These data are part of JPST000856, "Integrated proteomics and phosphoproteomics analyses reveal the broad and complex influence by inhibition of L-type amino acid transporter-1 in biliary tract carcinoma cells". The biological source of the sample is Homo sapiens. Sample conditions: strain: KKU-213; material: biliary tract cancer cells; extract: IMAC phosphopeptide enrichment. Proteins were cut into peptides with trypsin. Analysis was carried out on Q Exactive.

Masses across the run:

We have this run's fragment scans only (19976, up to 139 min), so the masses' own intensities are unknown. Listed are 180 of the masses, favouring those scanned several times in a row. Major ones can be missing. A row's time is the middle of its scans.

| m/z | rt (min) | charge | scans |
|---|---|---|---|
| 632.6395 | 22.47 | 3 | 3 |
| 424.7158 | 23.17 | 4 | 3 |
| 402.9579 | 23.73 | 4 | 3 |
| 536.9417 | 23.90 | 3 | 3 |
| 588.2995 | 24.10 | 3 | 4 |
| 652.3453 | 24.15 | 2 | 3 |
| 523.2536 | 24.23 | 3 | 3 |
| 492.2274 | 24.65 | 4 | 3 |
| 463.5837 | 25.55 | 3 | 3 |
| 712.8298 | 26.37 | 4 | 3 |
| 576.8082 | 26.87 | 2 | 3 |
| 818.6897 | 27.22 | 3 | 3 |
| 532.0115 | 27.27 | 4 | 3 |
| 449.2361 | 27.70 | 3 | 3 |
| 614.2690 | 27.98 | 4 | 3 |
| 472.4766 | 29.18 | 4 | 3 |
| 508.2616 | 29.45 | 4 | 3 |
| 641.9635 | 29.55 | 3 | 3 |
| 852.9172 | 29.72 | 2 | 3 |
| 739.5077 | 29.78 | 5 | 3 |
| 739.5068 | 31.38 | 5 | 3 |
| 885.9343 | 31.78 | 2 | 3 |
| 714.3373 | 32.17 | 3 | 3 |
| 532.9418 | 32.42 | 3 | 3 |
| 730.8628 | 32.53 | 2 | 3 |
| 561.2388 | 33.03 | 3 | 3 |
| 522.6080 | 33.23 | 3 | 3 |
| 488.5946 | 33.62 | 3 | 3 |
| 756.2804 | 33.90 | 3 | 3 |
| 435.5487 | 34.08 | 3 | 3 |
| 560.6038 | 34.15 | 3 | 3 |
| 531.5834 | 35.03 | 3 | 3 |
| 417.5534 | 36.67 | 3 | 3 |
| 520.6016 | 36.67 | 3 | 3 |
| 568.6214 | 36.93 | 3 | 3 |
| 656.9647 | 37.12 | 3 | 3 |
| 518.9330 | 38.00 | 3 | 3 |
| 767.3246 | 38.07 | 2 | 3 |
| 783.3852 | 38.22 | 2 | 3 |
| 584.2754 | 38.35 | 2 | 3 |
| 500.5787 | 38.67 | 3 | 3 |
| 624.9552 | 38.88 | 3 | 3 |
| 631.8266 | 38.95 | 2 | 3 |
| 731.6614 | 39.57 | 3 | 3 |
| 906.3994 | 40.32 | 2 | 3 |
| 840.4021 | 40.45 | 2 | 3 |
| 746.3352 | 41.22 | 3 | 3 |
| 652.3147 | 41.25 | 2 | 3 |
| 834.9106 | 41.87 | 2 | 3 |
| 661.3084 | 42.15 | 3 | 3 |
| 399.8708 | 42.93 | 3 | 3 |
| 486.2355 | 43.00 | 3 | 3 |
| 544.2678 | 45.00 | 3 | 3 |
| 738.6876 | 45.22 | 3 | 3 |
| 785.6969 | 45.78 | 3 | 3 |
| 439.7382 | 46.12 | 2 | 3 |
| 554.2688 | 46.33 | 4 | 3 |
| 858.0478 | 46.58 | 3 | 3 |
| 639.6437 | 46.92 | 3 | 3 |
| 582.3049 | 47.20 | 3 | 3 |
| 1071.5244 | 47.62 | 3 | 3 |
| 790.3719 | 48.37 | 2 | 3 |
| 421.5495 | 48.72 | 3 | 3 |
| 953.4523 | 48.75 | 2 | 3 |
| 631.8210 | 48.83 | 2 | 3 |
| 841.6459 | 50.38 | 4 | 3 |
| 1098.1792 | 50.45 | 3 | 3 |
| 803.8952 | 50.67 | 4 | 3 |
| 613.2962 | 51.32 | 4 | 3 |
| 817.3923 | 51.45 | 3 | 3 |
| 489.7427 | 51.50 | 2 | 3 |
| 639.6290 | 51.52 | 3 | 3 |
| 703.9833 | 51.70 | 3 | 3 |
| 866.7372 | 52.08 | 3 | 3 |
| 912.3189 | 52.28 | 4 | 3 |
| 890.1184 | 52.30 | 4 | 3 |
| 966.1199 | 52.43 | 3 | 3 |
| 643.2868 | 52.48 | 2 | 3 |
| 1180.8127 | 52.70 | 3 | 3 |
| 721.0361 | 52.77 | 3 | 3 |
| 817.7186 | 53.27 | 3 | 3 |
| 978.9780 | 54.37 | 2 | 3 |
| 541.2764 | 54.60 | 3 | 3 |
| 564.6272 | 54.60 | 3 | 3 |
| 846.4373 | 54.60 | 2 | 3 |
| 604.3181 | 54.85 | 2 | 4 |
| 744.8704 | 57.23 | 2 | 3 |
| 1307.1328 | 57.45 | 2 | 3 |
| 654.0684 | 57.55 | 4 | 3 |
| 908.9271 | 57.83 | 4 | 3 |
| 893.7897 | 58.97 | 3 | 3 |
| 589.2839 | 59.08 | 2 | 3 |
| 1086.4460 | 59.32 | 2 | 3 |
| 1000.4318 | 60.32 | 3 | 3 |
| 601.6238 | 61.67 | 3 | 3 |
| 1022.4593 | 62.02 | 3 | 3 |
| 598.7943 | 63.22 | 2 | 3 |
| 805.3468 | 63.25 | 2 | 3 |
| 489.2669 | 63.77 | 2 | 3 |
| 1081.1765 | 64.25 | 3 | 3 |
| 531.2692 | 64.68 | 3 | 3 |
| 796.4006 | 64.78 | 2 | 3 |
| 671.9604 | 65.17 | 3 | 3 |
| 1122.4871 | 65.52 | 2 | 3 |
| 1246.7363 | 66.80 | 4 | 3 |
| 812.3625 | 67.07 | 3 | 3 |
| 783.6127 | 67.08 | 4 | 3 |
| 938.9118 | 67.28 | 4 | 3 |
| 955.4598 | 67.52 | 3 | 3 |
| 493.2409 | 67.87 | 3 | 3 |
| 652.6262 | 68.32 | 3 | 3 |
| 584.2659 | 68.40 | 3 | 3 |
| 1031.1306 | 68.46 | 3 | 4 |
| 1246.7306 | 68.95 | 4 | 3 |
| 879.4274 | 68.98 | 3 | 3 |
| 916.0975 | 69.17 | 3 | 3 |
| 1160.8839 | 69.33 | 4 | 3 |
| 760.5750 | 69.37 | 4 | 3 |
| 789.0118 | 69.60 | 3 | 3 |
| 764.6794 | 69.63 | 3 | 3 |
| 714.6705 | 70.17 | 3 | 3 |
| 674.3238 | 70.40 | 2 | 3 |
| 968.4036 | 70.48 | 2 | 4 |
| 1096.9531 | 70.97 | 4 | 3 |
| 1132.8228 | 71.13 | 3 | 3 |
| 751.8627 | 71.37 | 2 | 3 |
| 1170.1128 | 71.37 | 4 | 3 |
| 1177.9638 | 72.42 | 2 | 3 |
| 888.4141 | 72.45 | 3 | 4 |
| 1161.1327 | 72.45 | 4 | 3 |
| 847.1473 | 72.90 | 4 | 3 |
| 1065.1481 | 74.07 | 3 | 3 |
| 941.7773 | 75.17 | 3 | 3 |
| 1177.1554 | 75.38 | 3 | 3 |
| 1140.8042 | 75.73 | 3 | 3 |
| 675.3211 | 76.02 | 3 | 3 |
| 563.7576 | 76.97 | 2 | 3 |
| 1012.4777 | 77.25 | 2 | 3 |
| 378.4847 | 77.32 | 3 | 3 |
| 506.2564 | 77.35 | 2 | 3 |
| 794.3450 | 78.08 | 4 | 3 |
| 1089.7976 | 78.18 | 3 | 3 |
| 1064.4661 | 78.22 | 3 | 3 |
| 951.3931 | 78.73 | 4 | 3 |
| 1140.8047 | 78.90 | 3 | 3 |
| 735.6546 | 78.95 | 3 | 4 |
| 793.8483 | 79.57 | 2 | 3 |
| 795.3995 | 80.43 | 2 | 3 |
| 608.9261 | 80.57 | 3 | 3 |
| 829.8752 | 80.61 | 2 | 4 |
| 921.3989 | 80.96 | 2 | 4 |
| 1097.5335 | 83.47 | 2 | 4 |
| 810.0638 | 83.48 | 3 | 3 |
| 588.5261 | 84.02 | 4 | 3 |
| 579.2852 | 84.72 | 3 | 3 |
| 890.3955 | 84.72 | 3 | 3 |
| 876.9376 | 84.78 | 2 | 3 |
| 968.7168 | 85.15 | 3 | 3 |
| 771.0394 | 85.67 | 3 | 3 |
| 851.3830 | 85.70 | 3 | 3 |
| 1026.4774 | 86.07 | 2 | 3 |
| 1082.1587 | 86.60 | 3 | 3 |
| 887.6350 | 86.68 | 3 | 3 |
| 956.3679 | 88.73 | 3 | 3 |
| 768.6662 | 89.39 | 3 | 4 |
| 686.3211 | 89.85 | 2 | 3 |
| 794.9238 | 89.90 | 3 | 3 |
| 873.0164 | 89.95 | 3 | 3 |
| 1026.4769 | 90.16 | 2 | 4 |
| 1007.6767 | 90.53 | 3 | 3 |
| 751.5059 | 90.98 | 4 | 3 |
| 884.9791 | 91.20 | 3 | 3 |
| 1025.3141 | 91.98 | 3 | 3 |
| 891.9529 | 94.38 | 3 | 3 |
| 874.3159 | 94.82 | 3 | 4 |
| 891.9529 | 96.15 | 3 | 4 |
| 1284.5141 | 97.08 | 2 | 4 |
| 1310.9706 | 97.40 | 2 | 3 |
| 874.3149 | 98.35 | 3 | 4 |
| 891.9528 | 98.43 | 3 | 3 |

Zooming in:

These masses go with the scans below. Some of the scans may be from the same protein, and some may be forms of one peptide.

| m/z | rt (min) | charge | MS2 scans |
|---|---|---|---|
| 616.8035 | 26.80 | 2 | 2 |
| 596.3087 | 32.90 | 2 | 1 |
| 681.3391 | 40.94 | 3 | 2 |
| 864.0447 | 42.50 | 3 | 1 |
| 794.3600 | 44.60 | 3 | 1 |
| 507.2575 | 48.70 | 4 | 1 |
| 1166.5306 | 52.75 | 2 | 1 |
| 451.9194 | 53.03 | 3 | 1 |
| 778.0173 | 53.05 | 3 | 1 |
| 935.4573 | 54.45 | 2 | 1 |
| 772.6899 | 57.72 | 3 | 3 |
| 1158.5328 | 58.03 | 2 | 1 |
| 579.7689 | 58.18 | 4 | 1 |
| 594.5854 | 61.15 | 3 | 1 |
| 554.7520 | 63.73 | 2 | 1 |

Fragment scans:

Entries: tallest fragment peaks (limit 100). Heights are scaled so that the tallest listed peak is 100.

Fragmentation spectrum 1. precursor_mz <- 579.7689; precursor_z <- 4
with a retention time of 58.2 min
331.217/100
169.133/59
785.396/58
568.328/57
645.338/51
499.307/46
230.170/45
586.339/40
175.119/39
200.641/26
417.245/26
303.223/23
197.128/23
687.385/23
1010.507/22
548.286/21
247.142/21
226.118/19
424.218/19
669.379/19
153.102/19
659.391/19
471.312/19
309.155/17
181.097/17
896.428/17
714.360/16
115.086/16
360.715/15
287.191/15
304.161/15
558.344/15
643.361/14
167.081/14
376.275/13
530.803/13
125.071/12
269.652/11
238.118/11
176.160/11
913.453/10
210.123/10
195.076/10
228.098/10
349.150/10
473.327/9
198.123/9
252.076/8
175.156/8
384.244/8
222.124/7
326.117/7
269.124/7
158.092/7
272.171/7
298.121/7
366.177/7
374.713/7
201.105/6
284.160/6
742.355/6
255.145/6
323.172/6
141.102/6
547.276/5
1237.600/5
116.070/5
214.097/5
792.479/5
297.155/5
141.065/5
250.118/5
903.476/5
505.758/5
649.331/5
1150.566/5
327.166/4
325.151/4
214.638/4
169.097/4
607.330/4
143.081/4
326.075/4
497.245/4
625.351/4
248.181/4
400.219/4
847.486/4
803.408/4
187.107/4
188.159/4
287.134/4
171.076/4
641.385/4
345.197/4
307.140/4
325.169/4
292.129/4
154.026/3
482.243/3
ID: (+229.16)-TPASTPVSGT(+79.97)PQAS(+79.97)PMIER
Posterior probability: 0.65
Other possibilities: (+229.16)-TPASTPVS(+79.97)GTPQAS(+79.97)PMIER - 0.30
The doubt is over which residue is modified.
From: BAR/IMD domain-containing adapter protein 2-like 1 (BAIAP2L1, Q9UHR4)
Assignments (top candidate): 141.102: internal-PA-CO, 158.092: y1-NH3+, 169.097: internal-PA, 169.133: internal-PV-CO, 175.119: y1+, 187.107: internal-VS, 197.128: internal-PV, 198.123: internal-PQ-CO, 226.118: internal-PQ, 230.170: intact tag, 284.160: internal-PVS, 287.134: y2-NH3+, 297.155: internal-PQA, 303.223: a1+, 304.161: y2+, 323.172: y5++, 326.075: internal-SGT(+79.97), 331.217: b1+, 400.219: y3-NH3+, 417.245: y3+, 471.312: a3+, 499.307: b3+, 505.758: y9-H3PO4++, 548.286: y4+, 558.344: a4+, 568.328: b4-H2O+, 586.339: b4+, 645.338: y5+, 659.391: a5+, 669.379: b5-H2O+, 687.385: b5+, 714.360: y6-H3PO4+, 785.396: y7-H3PO4+, 913.453: y8-H3PO4+, 1010.507: y9-H3PO4+

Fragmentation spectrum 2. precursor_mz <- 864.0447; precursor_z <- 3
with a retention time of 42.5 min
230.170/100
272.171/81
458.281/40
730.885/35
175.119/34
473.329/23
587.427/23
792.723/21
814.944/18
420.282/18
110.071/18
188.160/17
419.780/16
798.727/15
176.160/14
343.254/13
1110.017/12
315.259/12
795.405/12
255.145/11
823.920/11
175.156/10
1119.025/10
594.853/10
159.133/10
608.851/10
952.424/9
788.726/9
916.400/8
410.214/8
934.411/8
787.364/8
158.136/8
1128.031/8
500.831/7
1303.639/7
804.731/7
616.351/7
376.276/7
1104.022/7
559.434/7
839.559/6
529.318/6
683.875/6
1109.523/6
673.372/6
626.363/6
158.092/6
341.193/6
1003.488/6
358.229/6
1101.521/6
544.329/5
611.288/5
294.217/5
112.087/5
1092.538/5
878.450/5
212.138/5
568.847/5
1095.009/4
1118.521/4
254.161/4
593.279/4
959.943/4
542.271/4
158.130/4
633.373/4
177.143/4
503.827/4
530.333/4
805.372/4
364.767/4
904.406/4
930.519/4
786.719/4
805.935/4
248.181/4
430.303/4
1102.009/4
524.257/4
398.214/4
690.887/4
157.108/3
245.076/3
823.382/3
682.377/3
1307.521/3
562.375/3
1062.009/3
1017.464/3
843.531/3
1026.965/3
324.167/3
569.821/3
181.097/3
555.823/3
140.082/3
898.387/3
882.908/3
ID: (+229.16)-IDASK(+229.16)NEEDEGHS(+79.97)NSS(+79.97)PR
Posterior probability: 0.95
From: Heterogeneous nuclear ribonucleoprotein D0 (HNRNPD, Q14103)
Assignments: 110.071: Imm-H, 112.087: Imm-R-NH3, 157.108: y1-H2O+, 158.092: y1-NH3+, 175.119: y1+, 230.170: intact tag, 254.161: y2-H2O+, 255.145: y2-NH3+, 272.171: y2+, 315.259: a1+, 341.193: y3-H3PO4+, 343.254: b1+, 458.281: b2+, 529.318: b3+, 542.271: y5-H3PO4+, 544.329: b6++, 608.851: b7++, 616.351: b4+, 673.372: b8++, 730.885: b9++, 795.405: b10++, 823.920: b11++

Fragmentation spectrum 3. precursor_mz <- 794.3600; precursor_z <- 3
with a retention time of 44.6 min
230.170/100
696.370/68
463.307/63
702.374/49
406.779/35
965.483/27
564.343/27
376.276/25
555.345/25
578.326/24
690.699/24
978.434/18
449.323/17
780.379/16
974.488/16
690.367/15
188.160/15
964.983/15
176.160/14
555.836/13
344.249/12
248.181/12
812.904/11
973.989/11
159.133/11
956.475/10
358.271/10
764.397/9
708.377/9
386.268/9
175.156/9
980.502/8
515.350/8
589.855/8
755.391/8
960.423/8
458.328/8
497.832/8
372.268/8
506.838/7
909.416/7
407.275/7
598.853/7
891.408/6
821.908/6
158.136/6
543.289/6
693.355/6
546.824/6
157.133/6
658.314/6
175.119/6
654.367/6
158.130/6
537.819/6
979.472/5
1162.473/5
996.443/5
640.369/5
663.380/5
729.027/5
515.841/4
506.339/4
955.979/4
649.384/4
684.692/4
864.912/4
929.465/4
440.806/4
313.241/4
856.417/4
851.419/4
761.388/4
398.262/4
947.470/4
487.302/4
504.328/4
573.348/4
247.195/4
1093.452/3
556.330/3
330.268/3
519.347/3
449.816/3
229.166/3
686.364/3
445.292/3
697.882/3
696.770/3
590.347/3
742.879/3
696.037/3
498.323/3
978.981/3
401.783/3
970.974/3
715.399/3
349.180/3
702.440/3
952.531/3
ID: (+229.16)-RK(+229.16)S(+79.97)LSDS(+79.97)ES(+79.97)DDSK(+229.16)
Posterior probability: 0.60
Other possibilities: (+229.16)-RK(+229.16)S(+79.97)LS(+79.97)DS(+79.97)ESDDSK(+229.16) - 0.20; (+229.16)-RK(+229.16)SLS(+79.97)DS(+79.97)ES(+79.97)DDSK(+229.16) - 0.10
The doubt is over which residue is modified.
From: Chromobox protein homolog 3 (CBX3, Q13185)
Assignments (top candidate): 230.170: intact tag, 358.271: a1+, 372.268: b2++, 376.276: y1+, 386.268: b1+, 406.779: b3-H3PO4++, 445.292: y2-H2O+, 463.307: y2+, 506.838: b5-H3PO4++, 546.824: b5-H2O++, 555.836: b5++, 564.343: b6-H3PO4++, 578.326: y3+, 693.355: y4+

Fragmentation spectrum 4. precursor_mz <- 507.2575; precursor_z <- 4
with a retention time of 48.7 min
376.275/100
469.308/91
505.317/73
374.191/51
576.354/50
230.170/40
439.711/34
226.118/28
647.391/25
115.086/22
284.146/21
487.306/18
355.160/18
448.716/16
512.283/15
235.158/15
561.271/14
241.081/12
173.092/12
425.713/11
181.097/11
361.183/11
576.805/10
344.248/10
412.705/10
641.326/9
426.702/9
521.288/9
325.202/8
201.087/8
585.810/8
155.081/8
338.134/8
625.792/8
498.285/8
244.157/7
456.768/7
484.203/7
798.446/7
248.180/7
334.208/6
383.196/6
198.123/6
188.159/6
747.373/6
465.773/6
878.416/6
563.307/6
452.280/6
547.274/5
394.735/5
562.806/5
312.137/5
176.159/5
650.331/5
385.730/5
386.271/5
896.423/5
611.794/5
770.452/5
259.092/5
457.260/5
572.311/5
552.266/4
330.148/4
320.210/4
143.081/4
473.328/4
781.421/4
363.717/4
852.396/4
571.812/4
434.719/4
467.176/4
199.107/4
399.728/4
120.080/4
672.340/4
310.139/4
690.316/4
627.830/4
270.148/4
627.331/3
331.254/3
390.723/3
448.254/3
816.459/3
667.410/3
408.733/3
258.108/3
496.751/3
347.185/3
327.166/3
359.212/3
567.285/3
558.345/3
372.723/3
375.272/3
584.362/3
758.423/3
ID: (+229.16)-RT(+79.97)PTMPQEEAAEK(+229.16)
Posterior probability: 0.99
From: a variant or close relative of Cyclin-dependent kinase 12 (CDK12, Q9NYV4)
Assignments: 115.086: internal-AA-CO, 143.081: internal-AA, 173.092: internal-EA-CO, 181.097: internal-PT-H2O, 198.123: internal-PQ-CO, 199.107: internal-PT, 201.087: internal-EA, 226.118: internal-PQ, 230.170: intact tag, 235.158: b2-H3PO4++, 241.081: internal-EE-H2O, 244.157: y2-H2O++, 258.108: internal-QE, 259.092: internal-EE, 284.146: b2++, 312.137: internal-PTM-H2O, 330.148: internal-PTM, 334.208: b4-H3PO4++, 355.160: internal-PQE, 374.191: b4-H2O++, 376.275: y1+, 383.196: b4++, 386.271: b1+, 399.728: b5-H3PO4++, 439.711: b5-H2O++, 448.254: b6-H3PO4++, 448.716: b5++, 469.308: b2-H3PO4+, 484.203: internal-PQEE, 487.306: y2-H2O+, 505.317: y2+, 512.283: b7-H3PO4++, 552.266: b7-H2O++, 558.345: y3-H2O+, 561.271: b7++, 567.285: b2+, 576.354: y3+, 576.805: b8-H3PO4++, 625.792: b8++, 641.326: b9-H3PO4++, 647.391: y4+, 667.410: b4-H3PO4+, 690.316: b9++, 747.373: b4-H2O+, 758.423: y5-H2O+, 798.446: b5-H3PO4+, 878.416: b5-H2O+, 896.423: b5+

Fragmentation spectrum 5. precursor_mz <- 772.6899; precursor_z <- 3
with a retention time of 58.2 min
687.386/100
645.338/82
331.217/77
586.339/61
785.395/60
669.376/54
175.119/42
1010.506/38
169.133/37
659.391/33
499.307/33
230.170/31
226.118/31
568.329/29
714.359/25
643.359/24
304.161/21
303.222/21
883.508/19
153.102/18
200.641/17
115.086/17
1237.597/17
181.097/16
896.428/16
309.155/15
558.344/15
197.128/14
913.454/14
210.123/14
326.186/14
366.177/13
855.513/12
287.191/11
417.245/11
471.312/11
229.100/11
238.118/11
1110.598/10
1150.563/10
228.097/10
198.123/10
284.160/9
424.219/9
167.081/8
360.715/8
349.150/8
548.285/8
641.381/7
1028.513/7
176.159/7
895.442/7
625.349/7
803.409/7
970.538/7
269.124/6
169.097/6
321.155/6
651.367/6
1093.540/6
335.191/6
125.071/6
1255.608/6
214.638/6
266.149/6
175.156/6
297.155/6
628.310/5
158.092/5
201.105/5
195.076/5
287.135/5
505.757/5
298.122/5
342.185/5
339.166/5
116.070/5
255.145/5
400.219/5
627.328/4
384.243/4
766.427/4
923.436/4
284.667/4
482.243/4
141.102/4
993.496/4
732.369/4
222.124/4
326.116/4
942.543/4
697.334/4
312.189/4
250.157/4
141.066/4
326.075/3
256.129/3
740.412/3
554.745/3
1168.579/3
ID: (+229.16)-TPASTPVSGT(+79.97)PQAS(+79.97)PMIER
Posterior probability: 0.85
Other possibilities: (+229.16)-TPASTPVS(+79.97)GTPQAS(+79.97)PMIER - 0.15
The doubt is over which residue is modified.
From: BAR/IMD domain-containing adapter protein 2-like 1 (BAIAP2L1, Q9UHR4)
Assignments (top candidate): 141.102: internal-PA-CO, 158.092: y1-NH3+, 169.097: internal-PA, 169.133: internal-PV-CO, 175.119: y1+, 197.128: internal-PV, 198.123: internal-PQ-CO, 201.105: internal-PM-CO, 226.118: internal-PQ, 229.100: internal-PM, 230.170: intact tag, 238.118: internal-PAS-H2O, 256.129: internal-PAS, 266.149: internal-PVS-H2O, 284.160: internal-PVS, 287.135: y2-NH3+, 297.155: internal-PQA, 303.222: a1+, 304.161: y2+, 326.075: internal-SGT(+79.97), 331.217: b1+, 342.185: internal-PMI, 400.219: y3-NH3+, 417.245: y3+, 471.312: a3+, 499.307: b3+, 505.757: y9-H3PO4++, 548.285: y4+, 554.745: y9++, 558.344: a4+, 568.329: b4-H2O+, 586.339: b4+, 627.328: y5-H2O+, 628.310: y5-NH3+, 645.338: y5+, 659.391: a5+, 669.376: b5-H2O+, 687.386: b5+, 714.359: y6-H3PO4+, 766.427: b6-H2O+, 785.395: y7-H3PO4+, 855.513: a7+, 883.508: b7+, 913.454: y8-H3PO4+, 942.543: a8+, 970.538: b8+, 1010.506: y9-H3PO4+, 1110.598: b10-H3PO4+

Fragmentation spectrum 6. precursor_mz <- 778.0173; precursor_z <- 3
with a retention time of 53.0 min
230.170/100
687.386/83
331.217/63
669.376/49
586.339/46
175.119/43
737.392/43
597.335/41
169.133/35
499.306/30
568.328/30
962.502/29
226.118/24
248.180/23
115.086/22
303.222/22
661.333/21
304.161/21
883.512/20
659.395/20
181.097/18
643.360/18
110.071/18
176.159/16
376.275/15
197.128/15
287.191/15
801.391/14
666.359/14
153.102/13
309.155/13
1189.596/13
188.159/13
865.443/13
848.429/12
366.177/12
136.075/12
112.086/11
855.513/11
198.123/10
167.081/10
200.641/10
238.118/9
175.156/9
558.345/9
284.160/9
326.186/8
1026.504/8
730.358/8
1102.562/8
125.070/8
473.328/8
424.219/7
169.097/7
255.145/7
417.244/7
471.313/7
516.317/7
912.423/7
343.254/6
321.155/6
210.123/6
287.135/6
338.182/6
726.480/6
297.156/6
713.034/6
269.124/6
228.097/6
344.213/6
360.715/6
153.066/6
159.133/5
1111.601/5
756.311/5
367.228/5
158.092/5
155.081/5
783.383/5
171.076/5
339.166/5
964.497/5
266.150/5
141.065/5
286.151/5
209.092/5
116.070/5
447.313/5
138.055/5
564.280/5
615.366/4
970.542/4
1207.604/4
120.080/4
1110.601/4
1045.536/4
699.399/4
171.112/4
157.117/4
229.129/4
Against scan 5, the neutral mass is about 15.98 Da heavier. Recurring here: that scan's b3+, b4+, b5+, b7+, b8+, y1+, y2+ and y3+. Shifted by that mass: scan 5's y4+ to 564.280, y5+ to 661.333.
ID: (+229.16)-TPASTPVSGT(+79.97)PQAS(+79.97)PM(+15.99)IER
Posterior probability: 0.90
From: BAR/IMD domain-containing adapter protein 2-like 1 (BAIAP2L1, Q9UHR4)
Assignments: 112.086: Imm-R-NH3, 158.092: y1-NH3+, 175.119: y1+, 230.170: intact tag, 266.150: internal-PVS-H2O, 284.160: internal-PVS, 286.151: y2-H2O+, 287.135: y2-NH3+, 297.156: internal-PQA, 303.222: a1+, 304.161: y2+, 331.217: b1+, 417.244: y3+, 471.313: a3+, 499.306: b3+, 558.345: a4+, 564.280: y4+, 568.328: b4-H2O+, 586.339: b4+, 597.335: y5-CH4SO+, 659.395: a5+, 661.333: y5+, 669.376: b5-H2O+, 687.386: b5+, 730.358: y6-H3PO4+, 801.391: y7-H3PO4+, 855.513: a7+, 883.512: b7+, 970.542: b8+, 1026.504: y9-H3PO4+, 1110.601: b10-H3PO4+, 1111.601: b10-H3PO4+ M+1

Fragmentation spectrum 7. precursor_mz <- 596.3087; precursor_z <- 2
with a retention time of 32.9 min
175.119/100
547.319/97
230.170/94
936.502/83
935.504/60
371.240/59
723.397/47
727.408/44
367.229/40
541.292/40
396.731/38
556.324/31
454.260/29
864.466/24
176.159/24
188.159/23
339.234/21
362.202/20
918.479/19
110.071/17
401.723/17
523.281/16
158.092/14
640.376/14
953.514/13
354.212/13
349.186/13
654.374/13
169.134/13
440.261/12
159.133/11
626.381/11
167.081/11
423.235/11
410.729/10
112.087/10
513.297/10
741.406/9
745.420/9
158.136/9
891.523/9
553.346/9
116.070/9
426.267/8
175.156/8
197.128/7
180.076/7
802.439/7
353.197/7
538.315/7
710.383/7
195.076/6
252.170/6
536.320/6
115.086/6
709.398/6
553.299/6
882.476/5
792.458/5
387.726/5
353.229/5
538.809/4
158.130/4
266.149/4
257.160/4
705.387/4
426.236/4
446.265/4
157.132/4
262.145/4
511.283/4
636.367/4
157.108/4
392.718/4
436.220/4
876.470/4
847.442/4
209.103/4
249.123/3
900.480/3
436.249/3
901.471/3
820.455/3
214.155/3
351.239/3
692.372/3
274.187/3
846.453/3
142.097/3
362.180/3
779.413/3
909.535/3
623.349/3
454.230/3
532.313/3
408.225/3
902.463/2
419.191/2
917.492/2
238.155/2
ID: (+229.16)-HSSIS(+79.97)PVR
Posterior probability: 0.99
From: Cyclin-dependent kinase 12 (CDK12, Q9NYV4)
Assignments: 110.071: Imm-H, 112.087: Imm-R-NH3, 157.108: y1-H2O+, 158.092: y1-NH3+, 169.134: internal-PV-CO, 175.119: y1+, 197.128: internal-PV, 230.170: intact tag, 257.160: y2-NH3+, 274.187: y2+, 339.234: a1+, 353.229: y3-H2O+, 354.212: y3-NH3+, 362.202: b5-H3PO4++, 367.229: b1+, 371.240: y3+, 410.729: b6-H3PO4++, 426.267: a2+, 436.249: b2-H2O+, 440.261: y4-H3PO4+, 454.260: b2+, 513.297: a3+, 523.281: b3-H2O+, 541.292: b3+, 547.319: p-H3PO4++, 553.346: y5-H3PO4+, 626.381: a4+, 636.367: b4-H2O+, 640.376: y6-H3PO4+, 654.374: b4+, 723.397: b5-H3PO4+, 727.408: y7-H3PO4+, 820.455: b6-H3PO4+

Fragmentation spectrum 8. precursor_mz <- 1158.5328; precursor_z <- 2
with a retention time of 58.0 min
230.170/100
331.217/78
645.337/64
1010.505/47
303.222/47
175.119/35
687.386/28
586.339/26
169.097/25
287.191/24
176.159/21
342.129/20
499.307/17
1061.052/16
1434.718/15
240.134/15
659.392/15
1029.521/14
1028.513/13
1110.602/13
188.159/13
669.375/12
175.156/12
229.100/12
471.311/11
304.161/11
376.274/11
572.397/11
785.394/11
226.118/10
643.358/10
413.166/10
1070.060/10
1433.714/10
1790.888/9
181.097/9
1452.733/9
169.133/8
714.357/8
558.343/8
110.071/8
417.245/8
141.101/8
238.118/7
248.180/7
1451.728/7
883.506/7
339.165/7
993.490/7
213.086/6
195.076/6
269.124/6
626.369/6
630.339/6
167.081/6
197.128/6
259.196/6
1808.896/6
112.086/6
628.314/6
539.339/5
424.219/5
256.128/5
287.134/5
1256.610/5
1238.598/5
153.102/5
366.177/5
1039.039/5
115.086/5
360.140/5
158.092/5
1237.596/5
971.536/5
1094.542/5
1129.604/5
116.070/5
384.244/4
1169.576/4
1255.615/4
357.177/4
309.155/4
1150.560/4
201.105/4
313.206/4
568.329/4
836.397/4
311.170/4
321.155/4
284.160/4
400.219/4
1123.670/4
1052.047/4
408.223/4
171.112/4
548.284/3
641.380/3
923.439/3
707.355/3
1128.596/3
Same neutral mass as scan 5, in a different charge state and at about the same time. Recurring here: that scan's b4+, b5+, b7+, y1+, y2+, y3+, y4+ and y5+.
ID: (+229.16)-TPASTPVSGT(+79.97)PQAS(+79.97)PMIER
Posterior probability: 0.70
Other possibilities: (+229.16)-TPASTPVS(+79.97)GTPQAS(+79.97)PMIER - 0.25
The doubt is over which residue is modified.
From: BAR/IMD domain-containing adapter protein 2-like 1 (BAIAP2L1, Q9UHR4)
Assignments (top candidate): 112.086: Imm-R-NH3, 141.101: internal-PA-CO, 158.092: y1-NH3+, 169.097: internal-PA, 169.133: internal-PV-CO, 175.119: y1+, 197.128: internal-PV, 201.105: internal-PM-CO, 226.118: internal-PQ, 229.100: internal-PM, 230.170: intact tag, 238.118: internal-PAS-H2O, 256.128: internal-PAS, 284.160: internal-PVS, 287.134: y2-NH3+, 303.222: a1+, 304.161: y2+, 331.217: b1+, 357.177: internal-PAST, 400.219: y3-NH3+, 417.245: y3+, 471.311: a3+, 499.307: b3+, 548.284: y4+, 558.343: a4+, 568.329: b4-H2O+, 586.339: b4+, 628.314: y5-NH3+, 645.337: y5+, 659.392: a5+, 669.375: b5-H2O+, 687.386: b5+, 714.357: y6-H3PO4+, 785.394: y7-H3PO4+, 883.506: b7+, 1010.505: y9-H3PO4+, 1110.602: b10-H3PO4+

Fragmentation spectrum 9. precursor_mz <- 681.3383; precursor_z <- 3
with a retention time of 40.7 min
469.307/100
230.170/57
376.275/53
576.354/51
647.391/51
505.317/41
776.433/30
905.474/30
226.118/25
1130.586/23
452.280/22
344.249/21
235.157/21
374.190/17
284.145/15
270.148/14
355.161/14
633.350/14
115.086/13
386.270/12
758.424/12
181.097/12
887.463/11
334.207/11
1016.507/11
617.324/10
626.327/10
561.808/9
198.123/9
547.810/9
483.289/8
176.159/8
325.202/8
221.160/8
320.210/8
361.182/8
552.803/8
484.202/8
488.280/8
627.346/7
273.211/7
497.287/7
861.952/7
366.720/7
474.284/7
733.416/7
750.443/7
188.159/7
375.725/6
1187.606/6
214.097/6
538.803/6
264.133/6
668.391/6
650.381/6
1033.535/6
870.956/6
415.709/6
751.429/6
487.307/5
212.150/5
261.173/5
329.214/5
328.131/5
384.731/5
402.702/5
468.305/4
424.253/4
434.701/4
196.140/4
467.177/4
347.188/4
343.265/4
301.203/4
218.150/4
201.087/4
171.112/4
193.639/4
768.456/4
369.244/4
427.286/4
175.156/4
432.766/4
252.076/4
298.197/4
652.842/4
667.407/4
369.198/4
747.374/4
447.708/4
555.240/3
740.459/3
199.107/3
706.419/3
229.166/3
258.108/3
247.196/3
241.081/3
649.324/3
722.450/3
Against scan 4, this peptide measures about 15.99 Da heavier. Shared peaks include that scan's b1+, b2++, y1+, y2+, y3+ and y4+.
ID: (+229.16)-RT(+79.97)PTM(+15.99)PQEEAAEK(+229.16)
Posterior probability: 0.99
From: a variant or close relative of Cyclin-dependent kinase 12 (CDK12, Q9NYV4)
Assignments: 171.112: internal-PT-CO, 181.097: internal-PT-H2O, 193.639: b1++, 198.123: internal-PQ-CO, 199.107: internal-PT, 201.087: internal-EA, 226.118: internal-PQ, 230.170: intact tag, 235.157: b2-H3PO4++, 258.108: internal-QE, 284.145: b2++, 334.207: b4-H3PO4++, 355.161: internal-PQE, 374.190: b4-H2O++, 376.275: y1+, 386.270: b1+, 447.708: b5-H2O++, 469.307: b2-H3PO4+, 484.202: internal-PQEE, 487.307: y2-H2O+, 505.317: y2+, 555.240: internal-PQEEA, 576.354: y3+, 647.391: y4+, 649.324: b9-H3PO4++, 667.407: b4-H3PO4+, 747.374: b4-H2O+, 758.424: y5-H2O+, 776.433: y5+, 887.463: y6-H2O+, 905.474: y6+, 1016.507: y7-NH3+, 1033.535: y7+, 1130.586: y8+

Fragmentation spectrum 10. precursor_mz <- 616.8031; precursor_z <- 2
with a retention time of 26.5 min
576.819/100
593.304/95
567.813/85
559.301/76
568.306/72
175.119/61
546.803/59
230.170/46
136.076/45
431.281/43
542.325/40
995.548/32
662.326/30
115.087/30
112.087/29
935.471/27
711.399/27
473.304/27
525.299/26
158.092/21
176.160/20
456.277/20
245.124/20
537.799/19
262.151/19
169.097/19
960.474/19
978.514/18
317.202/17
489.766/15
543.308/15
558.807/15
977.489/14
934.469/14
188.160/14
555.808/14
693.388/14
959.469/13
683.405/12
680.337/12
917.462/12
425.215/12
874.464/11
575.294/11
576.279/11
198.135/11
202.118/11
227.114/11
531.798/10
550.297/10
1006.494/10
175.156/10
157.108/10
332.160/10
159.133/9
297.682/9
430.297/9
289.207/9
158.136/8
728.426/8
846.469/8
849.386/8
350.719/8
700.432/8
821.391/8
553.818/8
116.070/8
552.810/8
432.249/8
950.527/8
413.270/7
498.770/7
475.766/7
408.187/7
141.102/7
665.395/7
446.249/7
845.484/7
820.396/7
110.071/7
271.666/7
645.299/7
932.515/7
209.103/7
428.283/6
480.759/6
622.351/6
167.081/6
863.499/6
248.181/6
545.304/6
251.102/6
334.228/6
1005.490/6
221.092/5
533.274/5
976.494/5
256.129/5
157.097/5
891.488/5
ID: (+229.16)-SRS(+79.97)PAYSR
Posterior probability: 0.99
From: Cyclin-dependent kinase 12 (CDK12, Q9NYV4)
Assignments: 112.087: Imm-R-NH3, 136.076: Imm-Y, 157.108: y1-H2O+, 158.092: y1-NH3+, 175.119: y1+, 230.170: intact tag, 245.124: y2-NH3+, 262.151: y2+, 289.207: a1+, 317.202: b1+, 332.160: internal-PAY, 408.187: y3-NH3+, 425.215: y3+, 456.277: b2-NH3+, 473.304: b2+, 480.759: b7-H3PO4++, 542.325: b3-H3PO4+, 567.813: p-H3PO4++, 575.294: y5-H2O+, 576.279: y5-NH3+, 593.304: y5+, 662.326: y6-H3PO4+

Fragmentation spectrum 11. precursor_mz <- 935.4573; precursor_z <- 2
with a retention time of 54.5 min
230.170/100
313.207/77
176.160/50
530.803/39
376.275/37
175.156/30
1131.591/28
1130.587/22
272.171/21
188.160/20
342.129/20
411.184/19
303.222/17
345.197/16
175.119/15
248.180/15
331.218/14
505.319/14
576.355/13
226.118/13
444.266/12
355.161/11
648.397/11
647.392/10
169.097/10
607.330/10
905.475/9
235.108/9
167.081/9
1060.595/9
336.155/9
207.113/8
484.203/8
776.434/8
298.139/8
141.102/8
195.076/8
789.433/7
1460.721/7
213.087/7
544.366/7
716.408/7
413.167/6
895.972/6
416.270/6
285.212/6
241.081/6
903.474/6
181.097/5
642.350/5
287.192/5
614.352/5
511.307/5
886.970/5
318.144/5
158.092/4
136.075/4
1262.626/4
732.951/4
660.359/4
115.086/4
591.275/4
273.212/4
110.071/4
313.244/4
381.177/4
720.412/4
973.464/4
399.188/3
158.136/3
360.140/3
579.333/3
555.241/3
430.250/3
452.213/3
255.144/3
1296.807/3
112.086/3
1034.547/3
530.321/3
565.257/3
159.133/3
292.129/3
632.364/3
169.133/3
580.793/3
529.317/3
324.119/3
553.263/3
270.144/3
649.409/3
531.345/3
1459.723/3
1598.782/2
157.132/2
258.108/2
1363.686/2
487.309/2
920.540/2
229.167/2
Against scan 4, this peptide measures about 156.10 Da lighter. Recurring here: scan 4's y1+, y2+, y3+ and y4+. Shifted by that mass: scan 4's b2+ to 411.184 (b1+ here).
ID: (+229.16)-T(+79.97)PTMPQEEAAEK(+229.16)
Posterior probability: 0.98
From: a variant or close relative of Cyclin-dependent kinase 12 (CDK12, Q9NYV4)
Assignments: 230.170: intact tag, 376.275: y1+, 411.184: b1+, 487.309: y2-H2O+, 505.319: y2+, 511.307: b3-H3PO4+, 576.355: y3+, 591.275: b3-H2O+, 642.350: b4-H3PO4+, 647.392: y4+, 776.434: y5+, 905.475: y6+, 1130.587: y8+, 1131.591: y8+ M+1, 1459.723: y11+

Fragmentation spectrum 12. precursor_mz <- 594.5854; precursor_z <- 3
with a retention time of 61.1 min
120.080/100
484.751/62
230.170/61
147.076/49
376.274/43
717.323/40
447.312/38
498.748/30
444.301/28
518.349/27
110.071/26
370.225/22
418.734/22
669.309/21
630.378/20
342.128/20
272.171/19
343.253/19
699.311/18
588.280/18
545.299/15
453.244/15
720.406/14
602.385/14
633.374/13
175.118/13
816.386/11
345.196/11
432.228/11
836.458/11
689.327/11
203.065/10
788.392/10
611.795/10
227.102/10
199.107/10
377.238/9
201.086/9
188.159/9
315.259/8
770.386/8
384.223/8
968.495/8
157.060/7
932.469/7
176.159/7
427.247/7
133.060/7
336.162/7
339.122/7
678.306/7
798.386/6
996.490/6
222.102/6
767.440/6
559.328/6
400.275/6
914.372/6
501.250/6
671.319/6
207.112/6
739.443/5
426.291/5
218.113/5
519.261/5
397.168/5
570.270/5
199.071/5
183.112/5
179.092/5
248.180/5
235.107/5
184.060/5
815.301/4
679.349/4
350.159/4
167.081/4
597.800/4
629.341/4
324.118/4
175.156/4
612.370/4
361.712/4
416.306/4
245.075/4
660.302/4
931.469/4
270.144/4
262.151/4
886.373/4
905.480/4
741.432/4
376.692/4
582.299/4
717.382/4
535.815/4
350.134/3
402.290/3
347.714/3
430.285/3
ID: (+229.16)-LTWHS(+79.97)C(+57.02)PEDEAQ
Posterior probability: 0.99
From: Chromobox protein homolog 3 (CBX3, Q13185)
Assignments: 110.071: Imm-H, 147.076: y1+, 201.086: y2-NH3+, 218.113: y2+, 230.170: intact tag, 315.259: a1+, 324.118: internal-PED-H2O, 342.128: internal-PED, 343.253: b1+, 384.223: b4++, 416.306: a2+, 418.734: b5-H3PO4++, 426.291: b2-H2O+, 444.301: b2+, 498.748: b6-H3PO4++, 602.385: a3+, 611.795: b8-H3PO4++, 612.370: b3-H2O+, 630.378: b3+, 669.309: b9-H3PO4++, 739.443: a4+, 767.440: b4+, 836.458: b5-H3PO4+, 996.490: b6-H3PO4+

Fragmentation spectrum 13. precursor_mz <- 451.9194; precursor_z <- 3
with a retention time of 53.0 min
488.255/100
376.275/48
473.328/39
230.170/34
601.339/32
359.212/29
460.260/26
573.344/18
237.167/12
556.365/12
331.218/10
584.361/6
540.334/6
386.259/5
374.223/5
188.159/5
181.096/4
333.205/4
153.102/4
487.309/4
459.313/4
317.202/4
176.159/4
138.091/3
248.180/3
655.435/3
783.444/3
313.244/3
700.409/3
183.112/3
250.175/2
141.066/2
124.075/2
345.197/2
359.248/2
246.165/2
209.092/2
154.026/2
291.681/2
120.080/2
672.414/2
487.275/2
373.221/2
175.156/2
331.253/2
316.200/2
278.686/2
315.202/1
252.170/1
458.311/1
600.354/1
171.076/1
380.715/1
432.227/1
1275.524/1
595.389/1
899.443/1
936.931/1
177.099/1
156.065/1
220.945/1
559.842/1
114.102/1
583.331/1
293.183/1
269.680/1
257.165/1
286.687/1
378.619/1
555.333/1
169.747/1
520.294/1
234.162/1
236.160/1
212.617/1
ID: (+229.16)-EEIVT(+79.97)PK(+229.16)
Posterior probability: 0.99
From: Cyclin-dependent kinase 12 (CDK12, Q9NYV4)
Assignments: 230.170: intact tag, 237.167: y2++, 278.686: y3-H3PO4++, 331.218: a1+, 359.212: b1+, 359.248: y1-NH3+, 376.275: y1+, 460.260: a2+, 473.328: y2+, 488.255: b2+, 556.365: y3-H3PO4+, 573.344: a3+, 583.331: b3-H2O+, 601.339: b3+, 655.435: y4-H3PO4+, 672.414: a4+, 700.409: b4+, 783.444: b5-H3PO4+

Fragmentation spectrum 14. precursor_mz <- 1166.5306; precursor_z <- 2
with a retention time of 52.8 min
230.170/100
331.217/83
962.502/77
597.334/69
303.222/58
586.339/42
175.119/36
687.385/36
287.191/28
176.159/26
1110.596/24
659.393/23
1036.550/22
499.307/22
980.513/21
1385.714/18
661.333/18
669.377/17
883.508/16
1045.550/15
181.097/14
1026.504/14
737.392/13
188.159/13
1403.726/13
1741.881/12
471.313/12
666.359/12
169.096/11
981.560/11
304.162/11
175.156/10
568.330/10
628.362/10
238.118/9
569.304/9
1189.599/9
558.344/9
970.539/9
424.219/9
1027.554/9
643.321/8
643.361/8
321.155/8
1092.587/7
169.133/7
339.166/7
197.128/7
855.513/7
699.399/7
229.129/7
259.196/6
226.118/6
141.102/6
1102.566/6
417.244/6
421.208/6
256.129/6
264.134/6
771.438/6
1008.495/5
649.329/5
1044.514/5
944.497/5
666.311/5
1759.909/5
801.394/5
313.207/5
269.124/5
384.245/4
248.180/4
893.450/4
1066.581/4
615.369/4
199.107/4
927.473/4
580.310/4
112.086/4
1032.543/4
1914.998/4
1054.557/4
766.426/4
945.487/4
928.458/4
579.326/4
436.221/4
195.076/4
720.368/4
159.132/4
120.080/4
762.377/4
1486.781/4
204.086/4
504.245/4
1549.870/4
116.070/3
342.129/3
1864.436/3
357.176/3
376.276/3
The same neutral mass as scan 6, in a different charge state and at about the same time. Shared peaks include scan 6's b4+, b5+, b7+, b8+, y1+, y2+, y3+ and y5+.
ID: (+229.16)-TPASTPVSGT(+79.97)PQAS(+79.97)PM(+15.99)IER
Posterior probability: 0.99
From: BAR/IMD domain-containing adapter protein 2-like 1 (BAIAP2L1, Q9UHR4)
Assignments: 112.086: Imm-R-NH3, 175.119: y1+, 230.170: intact tag, 238.118: internal-PAS-H2O, 256.129: internal-PAS, 303.222: a1+, 304.162: y2+, 331.217: b1+, 357.176: internal-PAST, 417.244: y3+, 471.313: a3+, 499.307: b3+, 558.344: a4+, 568.330: b4-H2O+, 586.339: b4+, 597.334: y5-CH4SO+, 643.321: y5-H2O+, 659.393: a5+, 661.333: y5+, 669.377: b5-H2O+, 687.385: b5+, 766.426: b6-H2O+, 801.394: y7-H3PO4+, 855.513: a7+, 883.508: b7+, 970.539: b8+, 1026.504: y9-H3PO4+, 1027.554: b9+, 1110.596: b10-H3PO4+

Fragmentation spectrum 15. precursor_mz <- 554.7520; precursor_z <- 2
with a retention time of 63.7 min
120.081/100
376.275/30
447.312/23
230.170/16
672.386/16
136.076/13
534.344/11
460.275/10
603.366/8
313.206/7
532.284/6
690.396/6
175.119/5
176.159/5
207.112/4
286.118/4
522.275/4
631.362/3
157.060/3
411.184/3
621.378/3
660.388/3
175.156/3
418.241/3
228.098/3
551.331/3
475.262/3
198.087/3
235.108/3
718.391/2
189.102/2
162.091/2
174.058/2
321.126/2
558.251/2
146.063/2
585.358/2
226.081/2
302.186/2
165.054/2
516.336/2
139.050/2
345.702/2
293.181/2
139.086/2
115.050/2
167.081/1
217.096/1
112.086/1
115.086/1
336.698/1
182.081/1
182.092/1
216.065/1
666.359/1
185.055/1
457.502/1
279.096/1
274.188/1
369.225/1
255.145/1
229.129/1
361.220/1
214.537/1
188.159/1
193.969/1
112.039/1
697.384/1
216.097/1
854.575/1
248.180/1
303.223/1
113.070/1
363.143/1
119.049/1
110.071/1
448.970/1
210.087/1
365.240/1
ID: (+42.01)-MFSS(+79.97)SAK(+229.16)
Posterior probability: 0.55
Other possibilities: (+42.01)-MFS(+79.97)SSAK(+229.16) - 0.40
The doubt is over which residue is modified.
From: Small ribosomal subunit protein eS7 (RPS7, P62081)
Assignments (top candidate): 120.081: Imm-F, 146.063: a1+, 174.058: b1+, 207.112: internal-FS-CO, 217.096: internal-FS-H2O, 230.170: intact tag, 235.108: internal-FS, 302.186: y4-H3PO4++, 321.126: b2+, 345.702: y5-H3PO4++, 376.275: y1+, 447.312: y2+, 516.336: y3-H2O+, 534.344: y3+, 603.366: y4-H3PO4+, 690.396: y5-H3PO4+

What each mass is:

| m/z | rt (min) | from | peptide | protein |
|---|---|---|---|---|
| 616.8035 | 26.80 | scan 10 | (+229.16)-SRS(+79.97)PAYSR | CDK12 |
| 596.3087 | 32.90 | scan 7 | (+229.16)-HSSIS(+79.97)PVR | CDK12 |
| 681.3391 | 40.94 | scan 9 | (+229.16)-RT(+79.97)PTM(+15.99)PQEEAAEK(+229.16) | a variant or close relative of CDK12 |
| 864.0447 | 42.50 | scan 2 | (+229.16)-IDASK(+229.16)NEEDEGHS(+79.97)NSS(+79.97)PR | HNRNPD |
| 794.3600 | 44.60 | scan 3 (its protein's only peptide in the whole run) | (+229.16)-RK(+229.16)S(+79.97)LSDS(+79.97)ES(+79.97)DDSK(+229.16) (site uncertain) | CBX3 (rests on one peptide) |
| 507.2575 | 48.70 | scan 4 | (+229.16)-RT(+79.97)PTMPQEEAAEK(+229.16) | a variant or close relative of CDK12 |
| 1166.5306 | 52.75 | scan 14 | (+229.16)-TPASTPVSGT(+79.97)PQAS(+79.97)PM(+15.99)IER | BAIAP2L1 |
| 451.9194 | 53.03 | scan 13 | (+229.16)-EEIVT(+79.97)PK(+229.16) | CDK12 |
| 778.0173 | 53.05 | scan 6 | (+229.16)-TPASTPVSGT(+79.97)PQAS(+79.97)PM(+15.99)IER | BAIAP2L1 |
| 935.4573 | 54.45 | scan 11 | (+229.16)-T(+79.97)PTMPQEEAAEK(+229.16) | a variant or close relative of CDK12 |
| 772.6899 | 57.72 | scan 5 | (+229.16)-TPASTPVSGT(+79.97)PQAS(+79.97)PMIER (site uncertain) | BAIAP2L1 |
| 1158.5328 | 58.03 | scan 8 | (+229.16)-TPASTPVSGT(+79.97)PQAS(+79.97)PMIER (site uncertain) | BAIAP2L1 |
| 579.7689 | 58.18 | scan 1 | (+229.16)-TPASTPVSGT(+79.97)PQAS(+79.97)PMIER (site uncertain) | BAIAP2L1 |
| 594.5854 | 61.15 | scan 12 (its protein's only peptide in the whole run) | (+229.16)-LTWHS(+79.97)C(+57.02)PEDEAQ | CBX3 (rests on one peptide) |
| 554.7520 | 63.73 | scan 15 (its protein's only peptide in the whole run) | (+42.01)-MFSS(+79.97)SAK(+229.16) (site uncertain) | RPS7 (rests on one peptide) |

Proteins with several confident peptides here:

- Scans 3 and 12: 2 peptides of Chromobox protein homolog 3 (CBX3, Q13185). These scans cover residues 91-103 and 172-183 of its 183 residues.
- Scans 4, 7, 9, 10, 11 and 13: 5 peptides of Cyclin-dependent kinase 12 (CDK12, Q9NYV4) or of its close relatives.